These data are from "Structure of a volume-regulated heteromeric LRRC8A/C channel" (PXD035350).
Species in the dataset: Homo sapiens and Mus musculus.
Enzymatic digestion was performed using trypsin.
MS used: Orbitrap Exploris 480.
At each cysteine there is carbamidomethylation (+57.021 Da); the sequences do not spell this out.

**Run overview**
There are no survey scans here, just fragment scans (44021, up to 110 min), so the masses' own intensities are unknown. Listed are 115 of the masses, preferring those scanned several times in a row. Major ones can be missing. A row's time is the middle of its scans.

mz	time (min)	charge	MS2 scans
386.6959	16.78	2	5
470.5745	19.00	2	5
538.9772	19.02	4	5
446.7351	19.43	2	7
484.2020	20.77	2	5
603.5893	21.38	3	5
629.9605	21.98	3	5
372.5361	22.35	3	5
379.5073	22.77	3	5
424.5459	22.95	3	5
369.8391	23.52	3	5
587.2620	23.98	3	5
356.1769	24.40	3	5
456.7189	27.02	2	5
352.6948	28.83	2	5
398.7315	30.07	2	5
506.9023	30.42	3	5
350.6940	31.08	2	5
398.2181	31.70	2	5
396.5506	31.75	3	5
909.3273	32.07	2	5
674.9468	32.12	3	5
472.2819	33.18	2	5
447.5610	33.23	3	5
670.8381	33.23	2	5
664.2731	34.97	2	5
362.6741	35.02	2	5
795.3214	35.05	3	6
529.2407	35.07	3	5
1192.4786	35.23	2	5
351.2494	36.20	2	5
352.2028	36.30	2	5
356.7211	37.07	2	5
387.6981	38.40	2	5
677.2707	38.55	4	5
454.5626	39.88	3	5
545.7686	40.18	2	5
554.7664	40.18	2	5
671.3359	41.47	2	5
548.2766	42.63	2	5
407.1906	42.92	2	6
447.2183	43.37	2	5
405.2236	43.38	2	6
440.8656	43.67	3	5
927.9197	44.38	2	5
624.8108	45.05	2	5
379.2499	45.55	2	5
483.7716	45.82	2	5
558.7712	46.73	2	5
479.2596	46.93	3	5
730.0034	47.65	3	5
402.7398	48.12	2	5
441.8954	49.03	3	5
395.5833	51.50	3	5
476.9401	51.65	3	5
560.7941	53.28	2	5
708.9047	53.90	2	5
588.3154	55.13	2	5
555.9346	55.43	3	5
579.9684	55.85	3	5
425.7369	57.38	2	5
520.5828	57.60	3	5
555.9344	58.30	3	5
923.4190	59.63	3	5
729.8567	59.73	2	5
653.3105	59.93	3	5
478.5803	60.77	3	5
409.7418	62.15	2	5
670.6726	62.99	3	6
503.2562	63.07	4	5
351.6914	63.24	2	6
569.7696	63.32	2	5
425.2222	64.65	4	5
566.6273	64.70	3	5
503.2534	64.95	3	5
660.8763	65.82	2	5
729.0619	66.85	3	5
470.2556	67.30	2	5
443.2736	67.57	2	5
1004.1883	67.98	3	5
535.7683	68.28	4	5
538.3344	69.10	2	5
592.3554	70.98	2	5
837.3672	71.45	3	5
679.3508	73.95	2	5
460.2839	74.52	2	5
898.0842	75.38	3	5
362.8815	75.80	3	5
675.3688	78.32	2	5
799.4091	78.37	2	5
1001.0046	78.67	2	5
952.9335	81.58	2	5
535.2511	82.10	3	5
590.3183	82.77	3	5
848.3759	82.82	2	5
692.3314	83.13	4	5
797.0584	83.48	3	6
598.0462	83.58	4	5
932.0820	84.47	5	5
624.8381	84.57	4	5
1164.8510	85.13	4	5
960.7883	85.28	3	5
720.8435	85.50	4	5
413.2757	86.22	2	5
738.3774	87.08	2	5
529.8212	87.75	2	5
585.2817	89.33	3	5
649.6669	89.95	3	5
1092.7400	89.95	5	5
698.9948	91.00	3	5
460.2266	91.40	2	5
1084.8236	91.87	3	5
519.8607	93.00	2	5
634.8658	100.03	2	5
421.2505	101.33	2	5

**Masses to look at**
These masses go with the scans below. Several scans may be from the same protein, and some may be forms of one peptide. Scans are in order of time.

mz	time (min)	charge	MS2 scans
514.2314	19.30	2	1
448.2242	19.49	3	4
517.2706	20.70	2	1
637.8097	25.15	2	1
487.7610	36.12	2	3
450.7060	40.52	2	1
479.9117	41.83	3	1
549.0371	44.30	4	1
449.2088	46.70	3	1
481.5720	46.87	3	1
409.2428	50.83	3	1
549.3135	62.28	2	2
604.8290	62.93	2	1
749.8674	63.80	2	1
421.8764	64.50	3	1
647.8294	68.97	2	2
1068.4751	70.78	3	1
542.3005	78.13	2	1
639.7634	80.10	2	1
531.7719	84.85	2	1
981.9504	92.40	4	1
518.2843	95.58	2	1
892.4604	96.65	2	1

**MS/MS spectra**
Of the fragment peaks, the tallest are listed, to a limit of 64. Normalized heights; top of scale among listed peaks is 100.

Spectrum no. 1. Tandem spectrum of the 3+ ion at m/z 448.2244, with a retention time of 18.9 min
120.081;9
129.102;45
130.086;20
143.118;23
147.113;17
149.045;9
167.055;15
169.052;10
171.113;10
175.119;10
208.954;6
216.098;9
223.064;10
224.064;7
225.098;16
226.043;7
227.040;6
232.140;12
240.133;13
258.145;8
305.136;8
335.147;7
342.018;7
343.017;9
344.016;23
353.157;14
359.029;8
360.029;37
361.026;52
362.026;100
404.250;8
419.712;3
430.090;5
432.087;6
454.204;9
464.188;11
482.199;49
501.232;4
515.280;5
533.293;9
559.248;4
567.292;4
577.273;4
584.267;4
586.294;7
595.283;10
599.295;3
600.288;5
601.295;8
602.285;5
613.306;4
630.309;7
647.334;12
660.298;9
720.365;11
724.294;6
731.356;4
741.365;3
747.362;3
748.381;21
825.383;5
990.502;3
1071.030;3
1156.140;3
Assigned peaks: 129.10 is y1-H2O; 130.09 is y1-NH3; 147.11 is y1; 225.10 is b2; 258.15 is y2-H2O; 335.15 is b3-H2O; 353.16 is b3; 404.25 is y3; 454.20 is a4; 464.19 is b4-H2O; 482.20 is b4; 501.23 is int NEKE; 515.28 is y4-H2O; 533.29 is y4; 567.29 is a5; 577.27 is b5-H2O; 595.28 is b5; 630.31 is y5-NH3; 647.33 is y5; 731.36 is y6-NH3; 748.38 is y6; 990.50 is y8
Best match: HSQELTNEKEK 99%
Protein: Spindle assembly abnormal protein 6 homolog (SASS6, Q6UVJ0)

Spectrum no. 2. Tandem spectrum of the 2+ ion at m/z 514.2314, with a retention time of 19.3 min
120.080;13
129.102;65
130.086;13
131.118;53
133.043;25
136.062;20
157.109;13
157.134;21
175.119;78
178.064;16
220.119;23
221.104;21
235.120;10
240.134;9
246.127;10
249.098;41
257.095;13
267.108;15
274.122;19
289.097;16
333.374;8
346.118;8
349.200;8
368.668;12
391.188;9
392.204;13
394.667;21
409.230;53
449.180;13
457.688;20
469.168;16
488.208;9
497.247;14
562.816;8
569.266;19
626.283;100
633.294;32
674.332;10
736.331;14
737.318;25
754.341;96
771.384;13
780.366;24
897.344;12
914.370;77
Assigned peaks: 133.04 is immonium C(cam); 157.11 is y1-H2O; 175.12 is y1; 235.12 is int PH; 246.13 is a2; 274.12 is b2; 289.10 is int CQ; 346.12 is int CQG; 392.20 is y3-NH3; 409.23 is y3; 449.18 is y7-NH3^2+; 457.69 is y7^2+; 569.27 is y4; 626.28 is y5; 737.32 is y6-NH3; 754.34 is y6; 897.34 is y7-NH3; 914.37 is y7
Best match: ICQGCPHR 99%
Protein: Ubiquitin carboxyl-terminal hydrolase 9X (USP9X, Q93008) (or a close relative)

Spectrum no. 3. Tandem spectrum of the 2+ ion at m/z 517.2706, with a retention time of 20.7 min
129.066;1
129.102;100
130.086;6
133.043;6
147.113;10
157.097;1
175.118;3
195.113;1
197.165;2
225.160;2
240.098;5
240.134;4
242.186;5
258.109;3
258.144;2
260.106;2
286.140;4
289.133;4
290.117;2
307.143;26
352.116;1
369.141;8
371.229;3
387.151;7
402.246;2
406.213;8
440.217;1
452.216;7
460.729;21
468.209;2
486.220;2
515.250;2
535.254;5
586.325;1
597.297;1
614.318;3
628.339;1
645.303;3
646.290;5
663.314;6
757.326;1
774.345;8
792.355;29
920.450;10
Assigned peaks: 129.10 is y1-H2O; 130.09 is y1-NH3; 133.04 is immonium C(cam); 147.11 is y1; 225.16 is b2-NH3; 240.10 is int EQ-H2O; 240.13 is int KE-H2O; 242.19 is b2; 258.11 is int EQ; 258.14 is int KE; 260.11 is int VC; 289.13 is y2-H2O; 290.12 is y2-NH3; 307.14 is y2; 369.14 is int EQE-H2O; 371.23 is b3; 387.15 is int EQE; 406.21 is y3; 452.22 is y7-NH3^2+; 460.73 is y7^2+; 486.22 is int EQEV; 515.25 is int KEQE; 535.25 is y4; 645.30 is y5-H2O; 646.29 is y5-NH3; 663.31 is y5; 774.35 is y6-H2O; 792.36 is y6; 920.45 is y7
Best match: IKEQEVCK 99%
Protein: Spindle assembly abnormal protein 6 homolog (SASS6, Q6UVJ0)

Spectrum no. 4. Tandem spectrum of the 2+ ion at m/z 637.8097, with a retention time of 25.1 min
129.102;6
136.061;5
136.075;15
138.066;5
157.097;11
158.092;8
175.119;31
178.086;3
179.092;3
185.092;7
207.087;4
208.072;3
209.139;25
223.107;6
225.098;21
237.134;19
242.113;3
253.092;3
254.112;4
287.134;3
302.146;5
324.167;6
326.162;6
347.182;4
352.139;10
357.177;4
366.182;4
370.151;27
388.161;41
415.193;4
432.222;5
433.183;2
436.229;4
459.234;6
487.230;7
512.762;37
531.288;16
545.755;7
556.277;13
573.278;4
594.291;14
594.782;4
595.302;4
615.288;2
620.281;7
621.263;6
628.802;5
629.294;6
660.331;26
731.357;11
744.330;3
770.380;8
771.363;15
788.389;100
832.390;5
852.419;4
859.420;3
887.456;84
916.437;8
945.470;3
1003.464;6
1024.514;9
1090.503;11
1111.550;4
Assigned peaks: 136.08 is immonium Y; 158.09 is y1-NH3; 175.12 is y1; 207.09 is int SH-H2O; 209.14 is int HV-CO; 223.11 is a2; 225.10 is int SH; 237.13 is int HV; 287.13 is y2-NH3; 324.17 is int SHV; 357.18 is int VQE; 370.15 is b3-H2O; 388.16 is b3; 415.19 is y3-NH3; 432.22 is y3; 459.23 is a4; 487.23 is b4; 512.76 is y8^2+; 531.29 is y4; 556.28 is y9^2+; 615.29 is b5; 628.80 is parent-H2O^2+; 629.29 is parent-NH3^2+; 660.33 is y5; 744.33 is b6; 770.38 is y6-H2O; 771.36 is y6-NH3; 788.39 is y6; 887.46 is y7; 1024.51 is y8; 1111.55 is y9
Best match: YSHVQEVQER 99%
Protein: Ubiquitin carboxyl-terminal hydrolase 9X (USP9X, Q93008) (or a close relative)

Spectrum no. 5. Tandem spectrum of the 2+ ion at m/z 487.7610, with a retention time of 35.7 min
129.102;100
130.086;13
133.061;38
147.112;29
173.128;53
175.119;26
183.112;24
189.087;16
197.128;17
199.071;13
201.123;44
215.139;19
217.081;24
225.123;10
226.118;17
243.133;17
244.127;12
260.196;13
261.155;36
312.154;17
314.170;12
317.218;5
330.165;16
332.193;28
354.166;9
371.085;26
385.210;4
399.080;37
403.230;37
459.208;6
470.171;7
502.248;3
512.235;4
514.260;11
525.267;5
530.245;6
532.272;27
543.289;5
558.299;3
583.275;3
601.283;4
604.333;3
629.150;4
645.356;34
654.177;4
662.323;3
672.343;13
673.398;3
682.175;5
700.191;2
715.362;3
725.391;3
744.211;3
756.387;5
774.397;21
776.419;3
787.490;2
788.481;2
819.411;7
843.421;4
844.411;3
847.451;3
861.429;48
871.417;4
Assigned peaks: 129.10 is y1-H2O; 130.09 is y1-NH3; 147.11 is y1; 173.13 is a2; 183.11 is b2-H2O; 189.09 is int SE-CO; 199.07 is int SE-H2O; 201.12 is b2; 215.14 is int EL-CO; 217.08 is int SE; 225.12 is int EL-H2O; 243.13 is int EL; 244.13 is y2-NH3; 261.16 is y2; 312.15 is b3-H2O; 314.17 is int LEA; 330.17 is b3; 332.19 is y3; 385.21 is int LEAA; 403.23 is y4; 459.21 is int SELE; 514.26 is y5-H2O; 532.27 is y5; 645.36 is y6; 756.39 is y7-H2O; 774.40 is y7; 843.42 is y8-H2O; 844.41 is y8-NH3; 861.43 is y8
Best match: LSELEAANK 99%
Protein: Spindle assembly abnormal protein 6 homolog (SASS6, Q6UVJ0)

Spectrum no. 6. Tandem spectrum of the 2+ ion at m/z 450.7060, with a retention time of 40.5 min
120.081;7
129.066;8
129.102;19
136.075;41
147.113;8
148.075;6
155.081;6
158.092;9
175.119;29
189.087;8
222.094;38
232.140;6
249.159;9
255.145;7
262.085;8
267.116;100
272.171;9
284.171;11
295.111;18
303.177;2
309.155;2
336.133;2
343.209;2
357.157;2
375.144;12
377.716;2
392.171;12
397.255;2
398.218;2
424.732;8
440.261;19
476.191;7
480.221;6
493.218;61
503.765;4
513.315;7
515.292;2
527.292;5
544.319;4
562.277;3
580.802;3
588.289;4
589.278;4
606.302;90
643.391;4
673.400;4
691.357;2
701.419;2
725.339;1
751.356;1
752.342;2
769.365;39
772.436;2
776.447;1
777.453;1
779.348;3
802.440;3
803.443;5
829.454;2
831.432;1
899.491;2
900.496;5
Assigned peaks: 136.08 is immonium Y; 158.09 is y1-NH3; 175.12 is y1; 232.14 is y2; 262.09 is int TC; 267.12 is a2; 295.11 is b2; 375.14 is y3-NH3; 392.17 is y3; 476.19 is y4-NH3; 493.22 is y4; 588.29 is y5-H2O; 589.28 is y5-NH3; 606.30 is y5; 751.36 is y6-H2O; 752.34 is y6-NH3; 769.37 is y6
Best match: MYITCGR 99%
Protein: Kelch-like protein 22 (KLHL22, Q53GT1)

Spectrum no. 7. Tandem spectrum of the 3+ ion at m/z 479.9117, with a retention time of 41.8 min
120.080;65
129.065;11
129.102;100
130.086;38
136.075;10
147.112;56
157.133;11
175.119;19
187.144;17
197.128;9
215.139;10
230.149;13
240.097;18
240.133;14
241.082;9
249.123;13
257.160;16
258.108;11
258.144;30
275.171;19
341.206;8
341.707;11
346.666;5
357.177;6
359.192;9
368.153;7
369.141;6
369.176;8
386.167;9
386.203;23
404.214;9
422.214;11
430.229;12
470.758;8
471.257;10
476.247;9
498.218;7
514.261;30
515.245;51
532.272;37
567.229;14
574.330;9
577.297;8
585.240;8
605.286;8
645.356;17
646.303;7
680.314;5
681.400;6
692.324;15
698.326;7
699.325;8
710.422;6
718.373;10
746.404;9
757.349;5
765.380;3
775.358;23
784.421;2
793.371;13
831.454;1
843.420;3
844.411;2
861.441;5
Assigned peaks: 120.08 is immonium F; 129.10 is y1-H2O; 130.09 is y1-NH3; 147.11 is y1; 187.14 is int TI-CO; 197.13 is int TI-H2O; 215.14 is int TI; 230.15 is b2; 240.10 is int QE-H2O; 257.16 is y2-H2O; 258.11 is int QE; 258.14 is y2-NH3; 275.17 is y2; 346.67 is b6^2+; 359.19 is b3; 368.15 is int QEQ-H2O; 386.17 is int QEQ; 386.20 is y3-H2O; 404.21 is y3; 422.21 is y7-H2O^2+; 430.23 is b4; 476.25 is int KEAF; 514.26 is y4-H2O; 515.25 is y4-NH3; 532.27 is y4; 577.30 is b5; 645.36 is y5; 692.32 is b6; 746.40 is y6; 765.38 is a7; 775.36 is b7-H2O; 793.37 is b7; 843.42 is y7-H2O; 844.41 is y7-NH3
Best match: TKEAFDTIQEQK 99%
Protein: Spindle assembly abnormal protein 6 homolog (SASS6, Q6UVJ0)

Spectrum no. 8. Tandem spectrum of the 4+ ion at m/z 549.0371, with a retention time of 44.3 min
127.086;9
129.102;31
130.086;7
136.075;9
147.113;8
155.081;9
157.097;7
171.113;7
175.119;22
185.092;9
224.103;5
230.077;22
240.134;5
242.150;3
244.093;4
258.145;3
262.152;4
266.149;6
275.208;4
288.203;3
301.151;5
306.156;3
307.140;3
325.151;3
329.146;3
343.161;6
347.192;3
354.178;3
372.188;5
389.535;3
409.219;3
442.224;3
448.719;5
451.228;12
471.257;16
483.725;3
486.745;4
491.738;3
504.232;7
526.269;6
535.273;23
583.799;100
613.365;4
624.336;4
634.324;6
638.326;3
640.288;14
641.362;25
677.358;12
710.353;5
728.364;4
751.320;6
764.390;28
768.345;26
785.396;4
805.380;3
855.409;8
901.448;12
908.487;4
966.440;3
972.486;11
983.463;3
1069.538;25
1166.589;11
Assigned peaks: 127.09 is int GP-CO; 155.08 is int GP; 157.10 is int PS-CO; 171.11 is int LG; 175.12 is y1; 185.09 is int PS; 240.13 is b2-NH3; 244.09 is int QD; 266.15 is int PPA; 288.20 is y2; 301.15 is y8^3+; 306.16 is int PAH; 343.16 is int QDV; 354.18 is b3-H2O; 372.19 is b3; 389.54 is y11^3+; 442.22 is y8-H2O^2+; 451.23 is y8^2+; 471.26 is b4; 486.75 is y9^2+; 526.27 is y10-H2O^2+; 535.27 is y10^2+; 583.80 is y11^2+; 613.37 is a6; 624.34 is b6-NH3; 634.32 is y12^2+; 641.36 is b6; 677.36 is y6; 728.36 is y14^2+; 764.39 is y7; 901.45 is y8; 908.49 is b9-H2O; 972.49 is y9; 1069.54 is y10; 1166.59 is y11
Best match: KQDVLGPSTTPPAHSSSNTIR 99%
Protein: Spindle assembly abnormal protein 6 homolog (SASS6, Q6UVJ0)

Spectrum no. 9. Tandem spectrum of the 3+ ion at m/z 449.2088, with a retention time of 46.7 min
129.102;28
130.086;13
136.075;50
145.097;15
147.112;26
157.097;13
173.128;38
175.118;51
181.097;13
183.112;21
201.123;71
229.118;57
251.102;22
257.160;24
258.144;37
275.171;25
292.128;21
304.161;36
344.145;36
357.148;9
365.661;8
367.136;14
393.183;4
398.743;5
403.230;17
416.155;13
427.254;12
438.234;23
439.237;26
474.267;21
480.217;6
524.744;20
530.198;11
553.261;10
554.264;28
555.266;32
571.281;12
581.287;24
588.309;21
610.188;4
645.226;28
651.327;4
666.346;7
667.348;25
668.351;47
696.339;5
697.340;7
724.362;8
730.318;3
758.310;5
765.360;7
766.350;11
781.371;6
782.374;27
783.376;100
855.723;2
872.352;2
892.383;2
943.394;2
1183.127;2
Assigned peaks: 136.08 is immonium Y; 175.12 is y1; 251.10 is a2; 304.16 is y2; 367.14 is int HND; 403.23 is y3; 416.16 is b3; 474.27 is y4; 480.22 is int HNDL; 530.20 is b4; 571.28 is y5-NH3; 588.31 is y5; 645.23 is b5; 730.32 is a6; 758.31 is b6; 872.35 is b7; 943.39 is b8
Best match: DYHNDLNAVER 99%
Protein: Kelch-like protein 22 (KLHL22, Q53GT1)

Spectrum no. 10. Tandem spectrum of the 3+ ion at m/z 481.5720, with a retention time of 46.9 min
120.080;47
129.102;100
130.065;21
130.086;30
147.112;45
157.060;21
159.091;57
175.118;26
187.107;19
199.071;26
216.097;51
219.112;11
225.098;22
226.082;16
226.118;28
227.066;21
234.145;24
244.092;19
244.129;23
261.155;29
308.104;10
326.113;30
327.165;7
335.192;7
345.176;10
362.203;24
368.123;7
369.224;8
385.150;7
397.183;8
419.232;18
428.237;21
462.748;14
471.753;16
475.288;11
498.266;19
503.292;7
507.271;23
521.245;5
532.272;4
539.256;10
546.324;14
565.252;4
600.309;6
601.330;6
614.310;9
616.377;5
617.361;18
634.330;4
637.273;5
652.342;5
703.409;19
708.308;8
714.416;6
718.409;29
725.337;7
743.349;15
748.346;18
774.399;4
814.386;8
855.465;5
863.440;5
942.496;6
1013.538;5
Assigned peaks: 129.10 is y1-H2O; 130.09 is y1-NH3; 147.11 is y1; 159.09 is immonium W; 216.10 is a2; 225.10 is int SH; 226.08 is b2-H2O; 227.07 is b2-NH3; 244.09 is b2; 244.13 is y2-NH3; 261.16 is y2; 345.18 is y3-NH3; 362.20 is y3; 397.18 is int ASHT; 419.23 is y8-H2O^2+; 428.24 is y8^2+; 462.75 is y9-H2O^2+; 471.75 is y9^2+; 475.29 is y4; 498.27 is y10-H2O^2+; 507.27 is y10^2+; 546.32 is y5; 600.31 is y11^2+; 617.36 is y6; 718.41 is y7; 855.47 is y8; 942.50 is y9; 1013.54 is y10
Best match: NEWASHTAALTNK 99%
Protein: Spindle assembly abnormal protein 6 homolog (SASS6, Q6UVJ0)

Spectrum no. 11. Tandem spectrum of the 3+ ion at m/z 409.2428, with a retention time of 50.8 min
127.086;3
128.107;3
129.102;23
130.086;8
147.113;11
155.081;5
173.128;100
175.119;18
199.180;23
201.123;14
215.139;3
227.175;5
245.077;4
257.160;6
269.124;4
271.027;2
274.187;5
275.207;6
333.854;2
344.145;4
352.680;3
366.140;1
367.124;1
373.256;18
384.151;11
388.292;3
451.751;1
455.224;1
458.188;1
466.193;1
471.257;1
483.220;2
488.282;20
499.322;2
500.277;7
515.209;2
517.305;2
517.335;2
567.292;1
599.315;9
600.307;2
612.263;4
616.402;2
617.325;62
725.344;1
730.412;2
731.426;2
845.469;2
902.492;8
Assigned peaks: 129.10 is y1-H2O; 130.09 is y1-NH3; 147.11 is y1; 199.18 is a2; 227.18 is b2; 275.21 is y2; 333.85 is y9^3+; 388.29 is y3; 451.75 is y8^2+; 499.32 is y4-H2O; 500.28 is y9^2+; 517.34 is y4; 616.40 is y5; 731.43 is y6; 845.47 is y7; 902.49 is y8
Best match: LLPGNDVEIKK 99%
Protein: Spindle assembly abnormal protein 6 homolog (SASS6, Q6UVJ0)

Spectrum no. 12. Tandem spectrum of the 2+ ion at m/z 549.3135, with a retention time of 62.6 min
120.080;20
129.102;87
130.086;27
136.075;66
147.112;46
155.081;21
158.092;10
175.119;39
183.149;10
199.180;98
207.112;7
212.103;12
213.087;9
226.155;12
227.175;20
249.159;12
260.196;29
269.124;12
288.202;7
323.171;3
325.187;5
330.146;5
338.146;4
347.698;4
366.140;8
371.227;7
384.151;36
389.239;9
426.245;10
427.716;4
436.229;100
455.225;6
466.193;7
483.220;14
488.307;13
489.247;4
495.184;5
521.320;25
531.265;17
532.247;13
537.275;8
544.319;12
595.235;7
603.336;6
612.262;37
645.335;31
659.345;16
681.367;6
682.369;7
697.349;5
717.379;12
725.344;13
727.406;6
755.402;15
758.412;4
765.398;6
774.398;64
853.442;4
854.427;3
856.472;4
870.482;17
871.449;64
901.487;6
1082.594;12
Compared with scan 11, this peptide measures about 128.09 Da lighter. Shared peaks include scan 11's b2 and y1. Moved by the same mass: scan 11's y3 to 260.20 (y2 here), y4 to 389.24 (y3 here), y5 to 488.31 (y4 here), y6 to 603.34 (y5 here), y7 to 717.38 (y6 here).
Assigned peaks: 129.10 is y1-H2O; 130.09 is y1-NH3; 147.11 is y1; 155.08 is int PG; 199.18 is a2; 227.18 is b2; 260.20 is y2; 269.12 is int PGN; 371.23 is y3-H2O; 384.15 is int PGND; 389.24 is y3; 427.72 is y8-NH3^2+; 436.23 is y8^2+; 483.22 is int PGNDV; 488.31 is y4; 603.34 is y5; 612.26 is int PGNDVE; 717.38 is y6; 774.40 is y7; 853.44 is y8-H2O; 854.43 is y8-NH3; 871.45 is y8
Best match: LLPGNDVEIK 99%
Protein: Spindle assembly abnormal protein 6 homolog (SASS6, Q6UVJ0)

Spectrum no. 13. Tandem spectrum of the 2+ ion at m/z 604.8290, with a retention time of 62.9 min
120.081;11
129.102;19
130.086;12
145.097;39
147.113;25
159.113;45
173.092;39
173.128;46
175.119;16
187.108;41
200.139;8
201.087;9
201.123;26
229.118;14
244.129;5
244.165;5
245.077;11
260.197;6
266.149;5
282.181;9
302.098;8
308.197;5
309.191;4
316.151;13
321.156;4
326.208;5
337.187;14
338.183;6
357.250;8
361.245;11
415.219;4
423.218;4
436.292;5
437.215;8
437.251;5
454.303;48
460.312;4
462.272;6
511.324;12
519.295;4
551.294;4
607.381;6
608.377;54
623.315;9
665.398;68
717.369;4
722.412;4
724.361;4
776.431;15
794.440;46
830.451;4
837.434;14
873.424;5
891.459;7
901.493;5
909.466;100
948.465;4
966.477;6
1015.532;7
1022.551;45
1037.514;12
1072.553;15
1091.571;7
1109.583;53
Assigned peaks: 129.10 is y1-H2O; 130.09 is y1-NH3; 147.11 is y1; 159.11 is a2; 173.13 is int SL-CO; 187.11 is b2; 201.12 is int SL; 229.12 is int LD; 245.08 is int DE; 260.20 is y2; 282.18 is b3-H2O; 302.10 is int DEG; 308.20 is int PPI; 316.15 is int SLD; 357.25 is y3; 415.22 is b4; 436.29 is y4-H2O; 454.30 is y4; 462.27 is int PGPPI; 511.32 is y5; 608.38 is y6; 665.40 is y7; 776.43 is y8-H2O; 794.44 is y8; 891.46 is y9-H2O; 909.47 is y9; 1022.55 is y10; 1091.57 is y11-H2O; 1109.58 is y11
Best match: VSLDEGPGPPIK 99%
Protein: Ubiquitin carboxyl-terminal hydrolase 9X (USP9X, Q93008) (or a close relative)

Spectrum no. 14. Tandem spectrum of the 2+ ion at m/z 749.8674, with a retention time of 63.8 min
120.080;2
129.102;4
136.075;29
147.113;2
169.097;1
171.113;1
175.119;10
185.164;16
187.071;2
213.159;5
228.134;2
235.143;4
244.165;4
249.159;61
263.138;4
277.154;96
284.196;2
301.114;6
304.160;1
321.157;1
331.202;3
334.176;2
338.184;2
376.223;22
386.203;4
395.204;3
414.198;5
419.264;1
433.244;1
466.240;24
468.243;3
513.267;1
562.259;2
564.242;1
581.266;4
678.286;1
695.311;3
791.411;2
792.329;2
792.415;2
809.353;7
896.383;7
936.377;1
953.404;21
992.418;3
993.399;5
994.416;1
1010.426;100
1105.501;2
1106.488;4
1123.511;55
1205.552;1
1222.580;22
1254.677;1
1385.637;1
Assigned peaks: 136.08 is immonium Y; 171.11 is int IG; 175.12 is y1; 185.16 is int VI-CO; 187.07 is int DA; 213.16 is int VI; 228.13 is int IGG; 235.14 is int YV-CO; 249.16 is a2; 263.14 is int YV; 277.15 is b2; 301.11 is int NDA; 321.16 is y2-NH3; 338.18 is y2; 376.22 is b3; 395.20 is y3; 433.24 is int YVIG; 466.24 is y4; 562.26 is y11^2+; 564.24 is y5-NH3; 581.27 is y5; 678.29 is y6-NH3; 695.31 is y6; 792.33 is y7-NH3; 809.35 is y7; 896.38 is y8; 936.38 is y9-NH3; 953.40 is y9; 992.42 is y10-H2O; 993.40 is y10-NH3; 1010.43 is y10; 1105.50 is y11-H2O; 1106.49 is y11-NH3; 1123.51 is y11; 1205.55 is y12-NH3; 1222.58 is y12; 1385.64 is y13
Best match: LYVIGGSNNDAGYR 99%
Protein: Kelch-like protein 22 (KLHL22, Q53GT1)

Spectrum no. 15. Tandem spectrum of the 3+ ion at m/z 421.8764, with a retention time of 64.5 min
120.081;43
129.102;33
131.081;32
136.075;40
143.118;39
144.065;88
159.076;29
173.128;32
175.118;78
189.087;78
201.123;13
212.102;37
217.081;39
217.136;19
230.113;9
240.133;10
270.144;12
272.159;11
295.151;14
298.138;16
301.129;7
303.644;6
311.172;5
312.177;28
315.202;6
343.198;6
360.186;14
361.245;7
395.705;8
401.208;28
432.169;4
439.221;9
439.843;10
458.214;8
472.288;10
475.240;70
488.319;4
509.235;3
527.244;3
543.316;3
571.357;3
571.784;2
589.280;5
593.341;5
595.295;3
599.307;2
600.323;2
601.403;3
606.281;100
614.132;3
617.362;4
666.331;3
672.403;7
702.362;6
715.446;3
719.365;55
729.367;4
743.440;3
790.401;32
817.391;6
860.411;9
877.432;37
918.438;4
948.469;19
Assigned peaks: 131.08 is int AS-CO; 136.08 is immonium Y; 159.08 is int AS; 173.13 is int TV-CO; 175.12 is y1; 189.09 is a2; 201.12 is int TV; 212.10 is int ASA-H2O; 217.08 is b2; 230.11 is int ASA; 272.16 is int TVA; 295.15 is y2-NH3; 298.14 is b3-H2O; 301.13 is int YH; 303.64 is y4^2+; 312.18 is y2; 343.20 is int ASAL; 360.19 is y5^2+; 395.71 is y6^2+; 432.17 is int MYH; 439.22 is y7^2+; 458.21 is y3-NH3; 475.24 is y3; 527.24 is b6-H2O; 606.28 is y4; 719.37 is y5; 790.40 is y6; 860.41 is y7-NH3; 877.43 is y7; 948.47 is y8
Best match: DTVASALMYHR 99%
Protein: Kelch-like protein 22 (KLHL22, Q53GT1)

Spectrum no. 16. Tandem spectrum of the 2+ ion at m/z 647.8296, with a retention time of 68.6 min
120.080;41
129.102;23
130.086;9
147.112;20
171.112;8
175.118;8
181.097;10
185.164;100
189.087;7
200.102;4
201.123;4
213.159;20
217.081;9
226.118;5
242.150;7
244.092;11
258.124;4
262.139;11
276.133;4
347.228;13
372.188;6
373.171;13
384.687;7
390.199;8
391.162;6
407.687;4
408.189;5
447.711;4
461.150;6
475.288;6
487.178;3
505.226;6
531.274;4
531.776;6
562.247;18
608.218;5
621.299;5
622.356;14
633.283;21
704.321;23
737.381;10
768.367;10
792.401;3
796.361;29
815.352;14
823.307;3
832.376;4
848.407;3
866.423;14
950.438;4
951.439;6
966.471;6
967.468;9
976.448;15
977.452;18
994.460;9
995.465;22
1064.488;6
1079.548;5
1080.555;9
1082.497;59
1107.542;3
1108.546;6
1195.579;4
Assigned peaks: 120.08 is immonium F; 129.10 is y1-H2O; 130.09 is y1-NH3; 147.11 is y1; 185.16 is a2; 189.09 is int SE-CO; 201.12 is int IS; 213.16 is b2; 217.08 is int SE; 276.13 is int FQ; 347.23 is y3; 391.16 is int DFQ; 461.15 is int SEED; 475.29 is y4; 622.36 is y5; 737.38 is y6; 848.41 is y7-H2O; 866.42 is y7; 977.45 is y8-H2O; 995.47 is y8; 1064.49 is y9-H2O; 1082.50 is y9; 1195.58 is y10
Best match: VISEEDFQSLK 99%
Protein: Spindle assembly abnormal protein 6 homolog (SASS6, Q6UVJ0)

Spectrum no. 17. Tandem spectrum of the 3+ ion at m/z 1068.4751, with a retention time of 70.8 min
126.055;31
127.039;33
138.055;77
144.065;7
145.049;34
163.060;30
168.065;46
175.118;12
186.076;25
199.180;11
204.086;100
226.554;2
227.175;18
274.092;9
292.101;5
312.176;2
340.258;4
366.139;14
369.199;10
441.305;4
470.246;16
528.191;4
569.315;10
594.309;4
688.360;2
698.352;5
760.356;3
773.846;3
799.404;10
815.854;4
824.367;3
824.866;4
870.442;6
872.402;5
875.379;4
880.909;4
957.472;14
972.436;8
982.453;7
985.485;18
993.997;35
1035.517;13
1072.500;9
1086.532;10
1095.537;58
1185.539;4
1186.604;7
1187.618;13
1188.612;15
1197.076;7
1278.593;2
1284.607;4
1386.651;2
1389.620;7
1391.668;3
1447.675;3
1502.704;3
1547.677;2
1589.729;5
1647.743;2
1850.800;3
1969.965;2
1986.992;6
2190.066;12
Assigned peaks: 138.06 is HexNAc fragment; 144.07 is HexNAc fragment; 168.07 is HexNAc-2H2O; 175.12 is y1; 186.08 is HexNAc-H2O; 199.18 is a2; 204.09 is HexNAc; 227.18 is b2; 312.18 is y2; 340.26 is b3; 366.14 is HexHexNAc; 369.20 is y3; 441.31 is b4; 470.25 is y4; 528.19 is Hex2HexNAc; 569.32 is y5; 688.36 is b6; 698.35 is y6; 773.85 is y14^2+; 799.40 is y7; 815.85 is y15-NH3^2+; 824.37 is y15^2+; 824.87 is y15^2+ 13C; 870.44 is y8; 872.40 is y16-NH3^2+; 880.91 is y16^2+; 957.47 is y9; 994.00 is Y0^2+; 1072.50 is y10; 1095.54 is Y1^2+; 1197.08 is Y2^2+; 1386.65 is y13; 1647.74 is y15; 1986.99 is Y0; 2190.07 is Y1
Best match: ILLTCSLNDSATEVTGHR, glycosylated (about 1216 Da of glycan, composition uncertain) 90%
Protein: Basigin (BSG, P35613)

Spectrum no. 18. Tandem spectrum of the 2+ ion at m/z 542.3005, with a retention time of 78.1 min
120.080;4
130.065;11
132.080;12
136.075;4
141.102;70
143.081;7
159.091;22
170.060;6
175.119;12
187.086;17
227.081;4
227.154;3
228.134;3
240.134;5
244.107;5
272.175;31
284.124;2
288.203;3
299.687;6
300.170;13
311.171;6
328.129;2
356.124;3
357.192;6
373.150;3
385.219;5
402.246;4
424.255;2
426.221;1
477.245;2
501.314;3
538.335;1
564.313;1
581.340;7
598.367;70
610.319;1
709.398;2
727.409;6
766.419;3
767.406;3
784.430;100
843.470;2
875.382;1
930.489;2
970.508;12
Assigned peaks: 159.09 is immonium W; 175.12 is y1; 228.13 is int NL; 244.11 is int WG; 272.18 is a2; 284.12 is int GEP; 288.20 is y2; 299.69 is y5^2+; 300.17 is b2; 311.17 is int PVN; 357.19 is b3; 373.15 is int WGE; 385.22 is y3-NH3; 402.25 is y3; 424.26 is int PVNL; 477.25 is y8-NH3^2+; 501.31 is y4; 581.34 is y5-NH3; 598.37 is y5; 709.40 is y6-H2O; 727.41 is y6; 766.42 is y7-H2O; 767.41 is y7-NH3; 784.43 is y7; 970.51 is y8
Best match: LWGEPVNLR 99%
Protein: Ubiquitin carboxyl-terminal hydrolase 9X (USP9X, Q93008) (or a close relative)

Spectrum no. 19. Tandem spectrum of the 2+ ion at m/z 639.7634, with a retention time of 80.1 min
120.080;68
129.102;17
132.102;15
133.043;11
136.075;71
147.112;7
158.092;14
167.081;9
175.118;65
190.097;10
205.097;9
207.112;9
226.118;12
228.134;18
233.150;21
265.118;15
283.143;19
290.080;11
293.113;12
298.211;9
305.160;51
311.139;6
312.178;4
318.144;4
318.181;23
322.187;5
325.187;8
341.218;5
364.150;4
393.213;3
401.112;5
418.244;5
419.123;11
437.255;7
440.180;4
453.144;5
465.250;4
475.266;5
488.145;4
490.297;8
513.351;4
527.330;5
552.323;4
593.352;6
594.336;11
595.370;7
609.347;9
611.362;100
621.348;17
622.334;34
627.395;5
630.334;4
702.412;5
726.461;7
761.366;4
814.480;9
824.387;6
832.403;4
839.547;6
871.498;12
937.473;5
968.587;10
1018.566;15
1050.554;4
Assigned peaks: 120.08 is immonium F; 132.10 is y1; 133.04 is immonium C(cam); 136.08 is immonium Y; 233.15 is y2; 265.12 is a2; 293.11 is b2; 364.15 is int ESF; 401.11 is int ECE-H2O; 419.12 is int ECE; 453.14 is b3
Best match: YECEESFTTL 40%
Protein: Ubiquitin carboxyl-terminal hydrolase 9X (USP9X, Q93008) (or a close relative), if the peptide is right

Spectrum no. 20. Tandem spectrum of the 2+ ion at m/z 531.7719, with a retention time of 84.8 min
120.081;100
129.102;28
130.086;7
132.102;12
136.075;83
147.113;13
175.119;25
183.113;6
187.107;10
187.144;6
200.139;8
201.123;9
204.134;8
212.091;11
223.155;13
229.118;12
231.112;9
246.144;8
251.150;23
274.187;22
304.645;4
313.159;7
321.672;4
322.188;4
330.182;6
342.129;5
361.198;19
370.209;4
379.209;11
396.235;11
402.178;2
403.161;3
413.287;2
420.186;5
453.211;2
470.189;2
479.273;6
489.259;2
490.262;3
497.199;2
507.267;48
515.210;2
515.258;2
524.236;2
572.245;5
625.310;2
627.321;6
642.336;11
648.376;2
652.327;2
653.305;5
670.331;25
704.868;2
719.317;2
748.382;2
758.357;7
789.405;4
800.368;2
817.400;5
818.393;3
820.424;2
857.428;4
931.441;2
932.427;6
Assigned peaks: 120.08 is immonium F; 132.10 is y1; 136.08 is immonium Y; 223.16 is a2; 229.12 is y2-NH3; 246.14 is y2; 251.15 is b2; 361.20 is b3-H2O; 370.21 is int LQQ; 379.21 is b3; 420.19 is int QQY; 479.27 is a4; 489.26 is b4-H2O; 507.27 is b4; 642.34 is a5; 653.31 is b5-NH3; 670.33 is b5; 789.41 is a6; 800.37 is b6-NH3; 817.40 is b6; 931.44 is b7
Best match: HLQQYFNL 99%
Protein: Ubiquitin carboxyl-terminal hydrolase 9X (USP9X, Q93008) (or a close relative)

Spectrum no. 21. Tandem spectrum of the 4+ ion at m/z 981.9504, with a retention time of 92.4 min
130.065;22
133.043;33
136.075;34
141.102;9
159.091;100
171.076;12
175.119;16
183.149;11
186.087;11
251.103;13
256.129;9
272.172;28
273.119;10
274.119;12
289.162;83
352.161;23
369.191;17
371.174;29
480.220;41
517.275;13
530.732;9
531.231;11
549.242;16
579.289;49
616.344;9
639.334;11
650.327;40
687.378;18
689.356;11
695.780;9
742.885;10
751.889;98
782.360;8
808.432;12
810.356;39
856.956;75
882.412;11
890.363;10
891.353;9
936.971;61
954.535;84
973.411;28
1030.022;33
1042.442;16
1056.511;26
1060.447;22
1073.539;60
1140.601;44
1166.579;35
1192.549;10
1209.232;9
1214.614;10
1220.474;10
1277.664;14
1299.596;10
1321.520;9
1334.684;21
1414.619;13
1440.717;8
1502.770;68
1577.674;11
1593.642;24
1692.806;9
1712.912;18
Assigned peaks: 133.04 is immonium C(cam); 136.08 is immonium Y; 159.09 is immonium W; 175.12 is y1; 186.09 is int GQ; 251.10 is int YS; 273.12 is int SGQ; 274.12 is int WS; 289.16 is y2; 352.16 is b3; 371.17 is int CPL; 480.22 is b4; 517.28 is y4; 530.73 is b9^2+; 531.23 is b9^2+ 13C; 549.24 is int PAGHGE; 579.29 is b5; 616.34 is y5; 639.33 is y12^2+; 650.33 is b6; 687.38 is y6; 695.78 is b12-H2O^2+; 742.89 is y15-H2O^2+; 751.89 is y15^2+; 782.36 is a7; 808.43 is y16^2+; 810.36 is b7; 856.96 is y17^2+; 890.36 is b15^2+; 936.97 is y18^2+; 954.54 is y9; 973.41 is b8; 1030.02 is y20^2+; 1042.44 is b29^3+; 1060.45 is b9; 1073.54 is y21^2+; 1140.60 is y11; 1166.58 is y22^2+; 1220.47 is b10; 1277.66 is y12; 1321.52 is b11; 1334.68 is y13; 1502.77 is y15; 1593.64 is b14; 1712.91 is y17
Best match: DVHQVACYSCTSGQWSSVCPLPAGHGEPGIAVLDNR 99%
Protein: Kelch-like protein 22 (KLHL22, Q53GT1)

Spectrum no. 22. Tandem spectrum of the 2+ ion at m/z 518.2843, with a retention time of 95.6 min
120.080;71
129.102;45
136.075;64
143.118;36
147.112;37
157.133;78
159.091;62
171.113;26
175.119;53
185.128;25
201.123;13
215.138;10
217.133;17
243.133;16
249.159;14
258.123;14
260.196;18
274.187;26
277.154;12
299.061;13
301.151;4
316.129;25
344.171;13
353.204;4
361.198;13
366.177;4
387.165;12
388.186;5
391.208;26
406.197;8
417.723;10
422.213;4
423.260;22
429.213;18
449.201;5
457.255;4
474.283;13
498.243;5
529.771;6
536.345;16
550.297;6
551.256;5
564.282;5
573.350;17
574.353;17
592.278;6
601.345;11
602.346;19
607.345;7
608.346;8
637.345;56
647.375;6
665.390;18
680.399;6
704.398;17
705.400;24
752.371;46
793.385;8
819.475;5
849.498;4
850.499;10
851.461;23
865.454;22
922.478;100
Assigned peaks: 136.08 is immonium Y; 143.12 is a2; 159.09 is immonium W; 171.11 is b2; 175.12 is y1; 344.17 is y2-NH3; 361.20 is y2; 449.20 is int GLDY; 457.26 is y3-NH3; 474.28 is y3; 637.35 is y4; 752.37 is y5; 865.45 is y6; 922.48 is y7
Best match: IGLDYLWR 99%
Protein: Ubiquitin carboxyl-terminal hydrolase 9X (USP9X, Q93008) (or a close relative)

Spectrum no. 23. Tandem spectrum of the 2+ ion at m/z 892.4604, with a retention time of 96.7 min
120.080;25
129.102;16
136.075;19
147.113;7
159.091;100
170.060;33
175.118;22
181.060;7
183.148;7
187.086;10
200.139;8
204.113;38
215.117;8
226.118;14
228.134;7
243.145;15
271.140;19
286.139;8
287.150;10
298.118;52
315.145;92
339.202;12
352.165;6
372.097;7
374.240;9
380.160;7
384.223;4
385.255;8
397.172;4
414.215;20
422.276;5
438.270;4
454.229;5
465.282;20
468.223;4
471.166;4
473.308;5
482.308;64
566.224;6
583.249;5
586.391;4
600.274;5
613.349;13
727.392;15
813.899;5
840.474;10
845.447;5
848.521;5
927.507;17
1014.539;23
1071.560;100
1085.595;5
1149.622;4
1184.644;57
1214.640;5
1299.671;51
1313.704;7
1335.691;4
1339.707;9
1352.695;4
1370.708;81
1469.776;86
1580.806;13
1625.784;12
Assigned peaks: 159.09 is immonium W; 175.12 is y1; 200.14 is int QV-CO; 228.13 is int QV; 286.14 is int VAD; 287.15 is a2; 298.12 is b2-NH3; 315.15 is b2; 385.26 is y3; 414.22 is b3; 465.28 is y4-NH3; 468.22 is b4-NH3; 482.31 is y4; 583.25 is b5-NH3; 600.27 is b5; 613.35 is y5; 727.39 is y6; 840.47 is y7; 927.51 is y8; 1014.54 is y9; 1071.56 is y10; 1184.64 is y11; 1299.67 is y12; 1352.70 is y13-H2O; 1370.71 is y13; 1469.78 is y14; 1580.81 is y15-NH3
Best match: WQVADLGSSLNMPPLR 99%
Protein: Ubiquitin carboxyl-terminal hydrolase 9X (USP9X, Q93008)

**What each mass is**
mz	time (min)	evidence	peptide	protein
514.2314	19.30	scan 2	ICQGCPHR	USP9X (or a close relative)
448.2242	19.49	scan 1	HSQELTNEKEK	SASS6
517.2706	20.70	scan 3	IKEQEVCK	SASS6
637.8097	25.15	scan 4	YSHVQEVQER	USP9X (or a close relative)
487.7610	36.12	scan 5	LSELEAANK	SASS6
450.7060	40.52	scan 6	MYITCGR	KLHL22
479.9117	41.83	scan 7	TKEAFDTIQEQK	SASS6
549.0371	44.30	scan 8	KQDVLGPSTTPPAHSSSNTIR	SASS6
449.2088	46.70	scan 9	DYHNDLNAVER	KLHL22
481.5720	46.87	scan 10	NEWASHTAALTNK	SASS6
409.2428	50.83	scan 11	LLPGNDVEIKK	SASS6
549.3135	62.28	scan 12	LLPGNDVEIK	SASS6
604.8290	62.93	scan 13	VSLDEGPGPPIK	USP9X (or a close relative)
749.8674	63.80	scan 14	LYVIGGSNNDAGYR	KLHL22
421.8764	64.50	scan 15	DTVASALMYHR	KLHL22
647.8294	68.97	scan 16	VISEEDFQSLK	SASS6
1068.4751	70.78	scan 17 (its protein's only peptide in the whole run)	ILLTCSLNDSATEVTGHR plus an N-glycan near 1216 Da; its composition is open	BSG (rests on one peptide)
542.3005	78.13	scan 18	LWGEPVNLR	USP9X (or a close relative)
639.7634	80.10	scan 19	YECEESFTTL (only a guess)	USP9X (or a close relative), if the peptide is right
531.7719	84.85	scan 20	HLQQYFNL	USP9X (or a close relative)
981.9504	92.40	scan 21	DVHQVACYSCTSGQWSSVCPLPAGHGEPGIAVLDNR	KLHL22
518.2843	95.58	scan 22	IGLDYLWR	USP9X (or a close relative)
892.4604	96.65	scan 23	WQVADLGSSLNMPPLR	USP9X

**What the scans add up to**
- Scans 1, 3, 5, 7, 8, 10, 11, 12 and 16: 9 peptides of Spindle assembly abnormal protein 6 homolog (SASS6, Q6UVJ0). These scans cover residues 61-71, 141-151, 197-220, 254-262, 341-352, 438-445 and 486-506 of its 657 residues.
- Scans 2, 4, 13, 18, 20, 22 and 23: 7 peptides of Ubiquitin carboxyl-terminal hydrolase 9X (USP9X, Q93008). These scans cover residues 648-657, 769-776, 1022-1037, 1673-1681, 1723-1730, 2174-2181 and 2208-2219 of its 2554 residues. 6 of the peptides could also come from a close relative. Scan 19 may belong here too.
- Scans 6, 9, 14, 15 and 21: 5 peptides of Kelch-like protein 22 (KLHL22, Q53GT1). These scans cover residues 268-278, 408-418, 448-454, 495-508 and 510-545 of its 634 residues.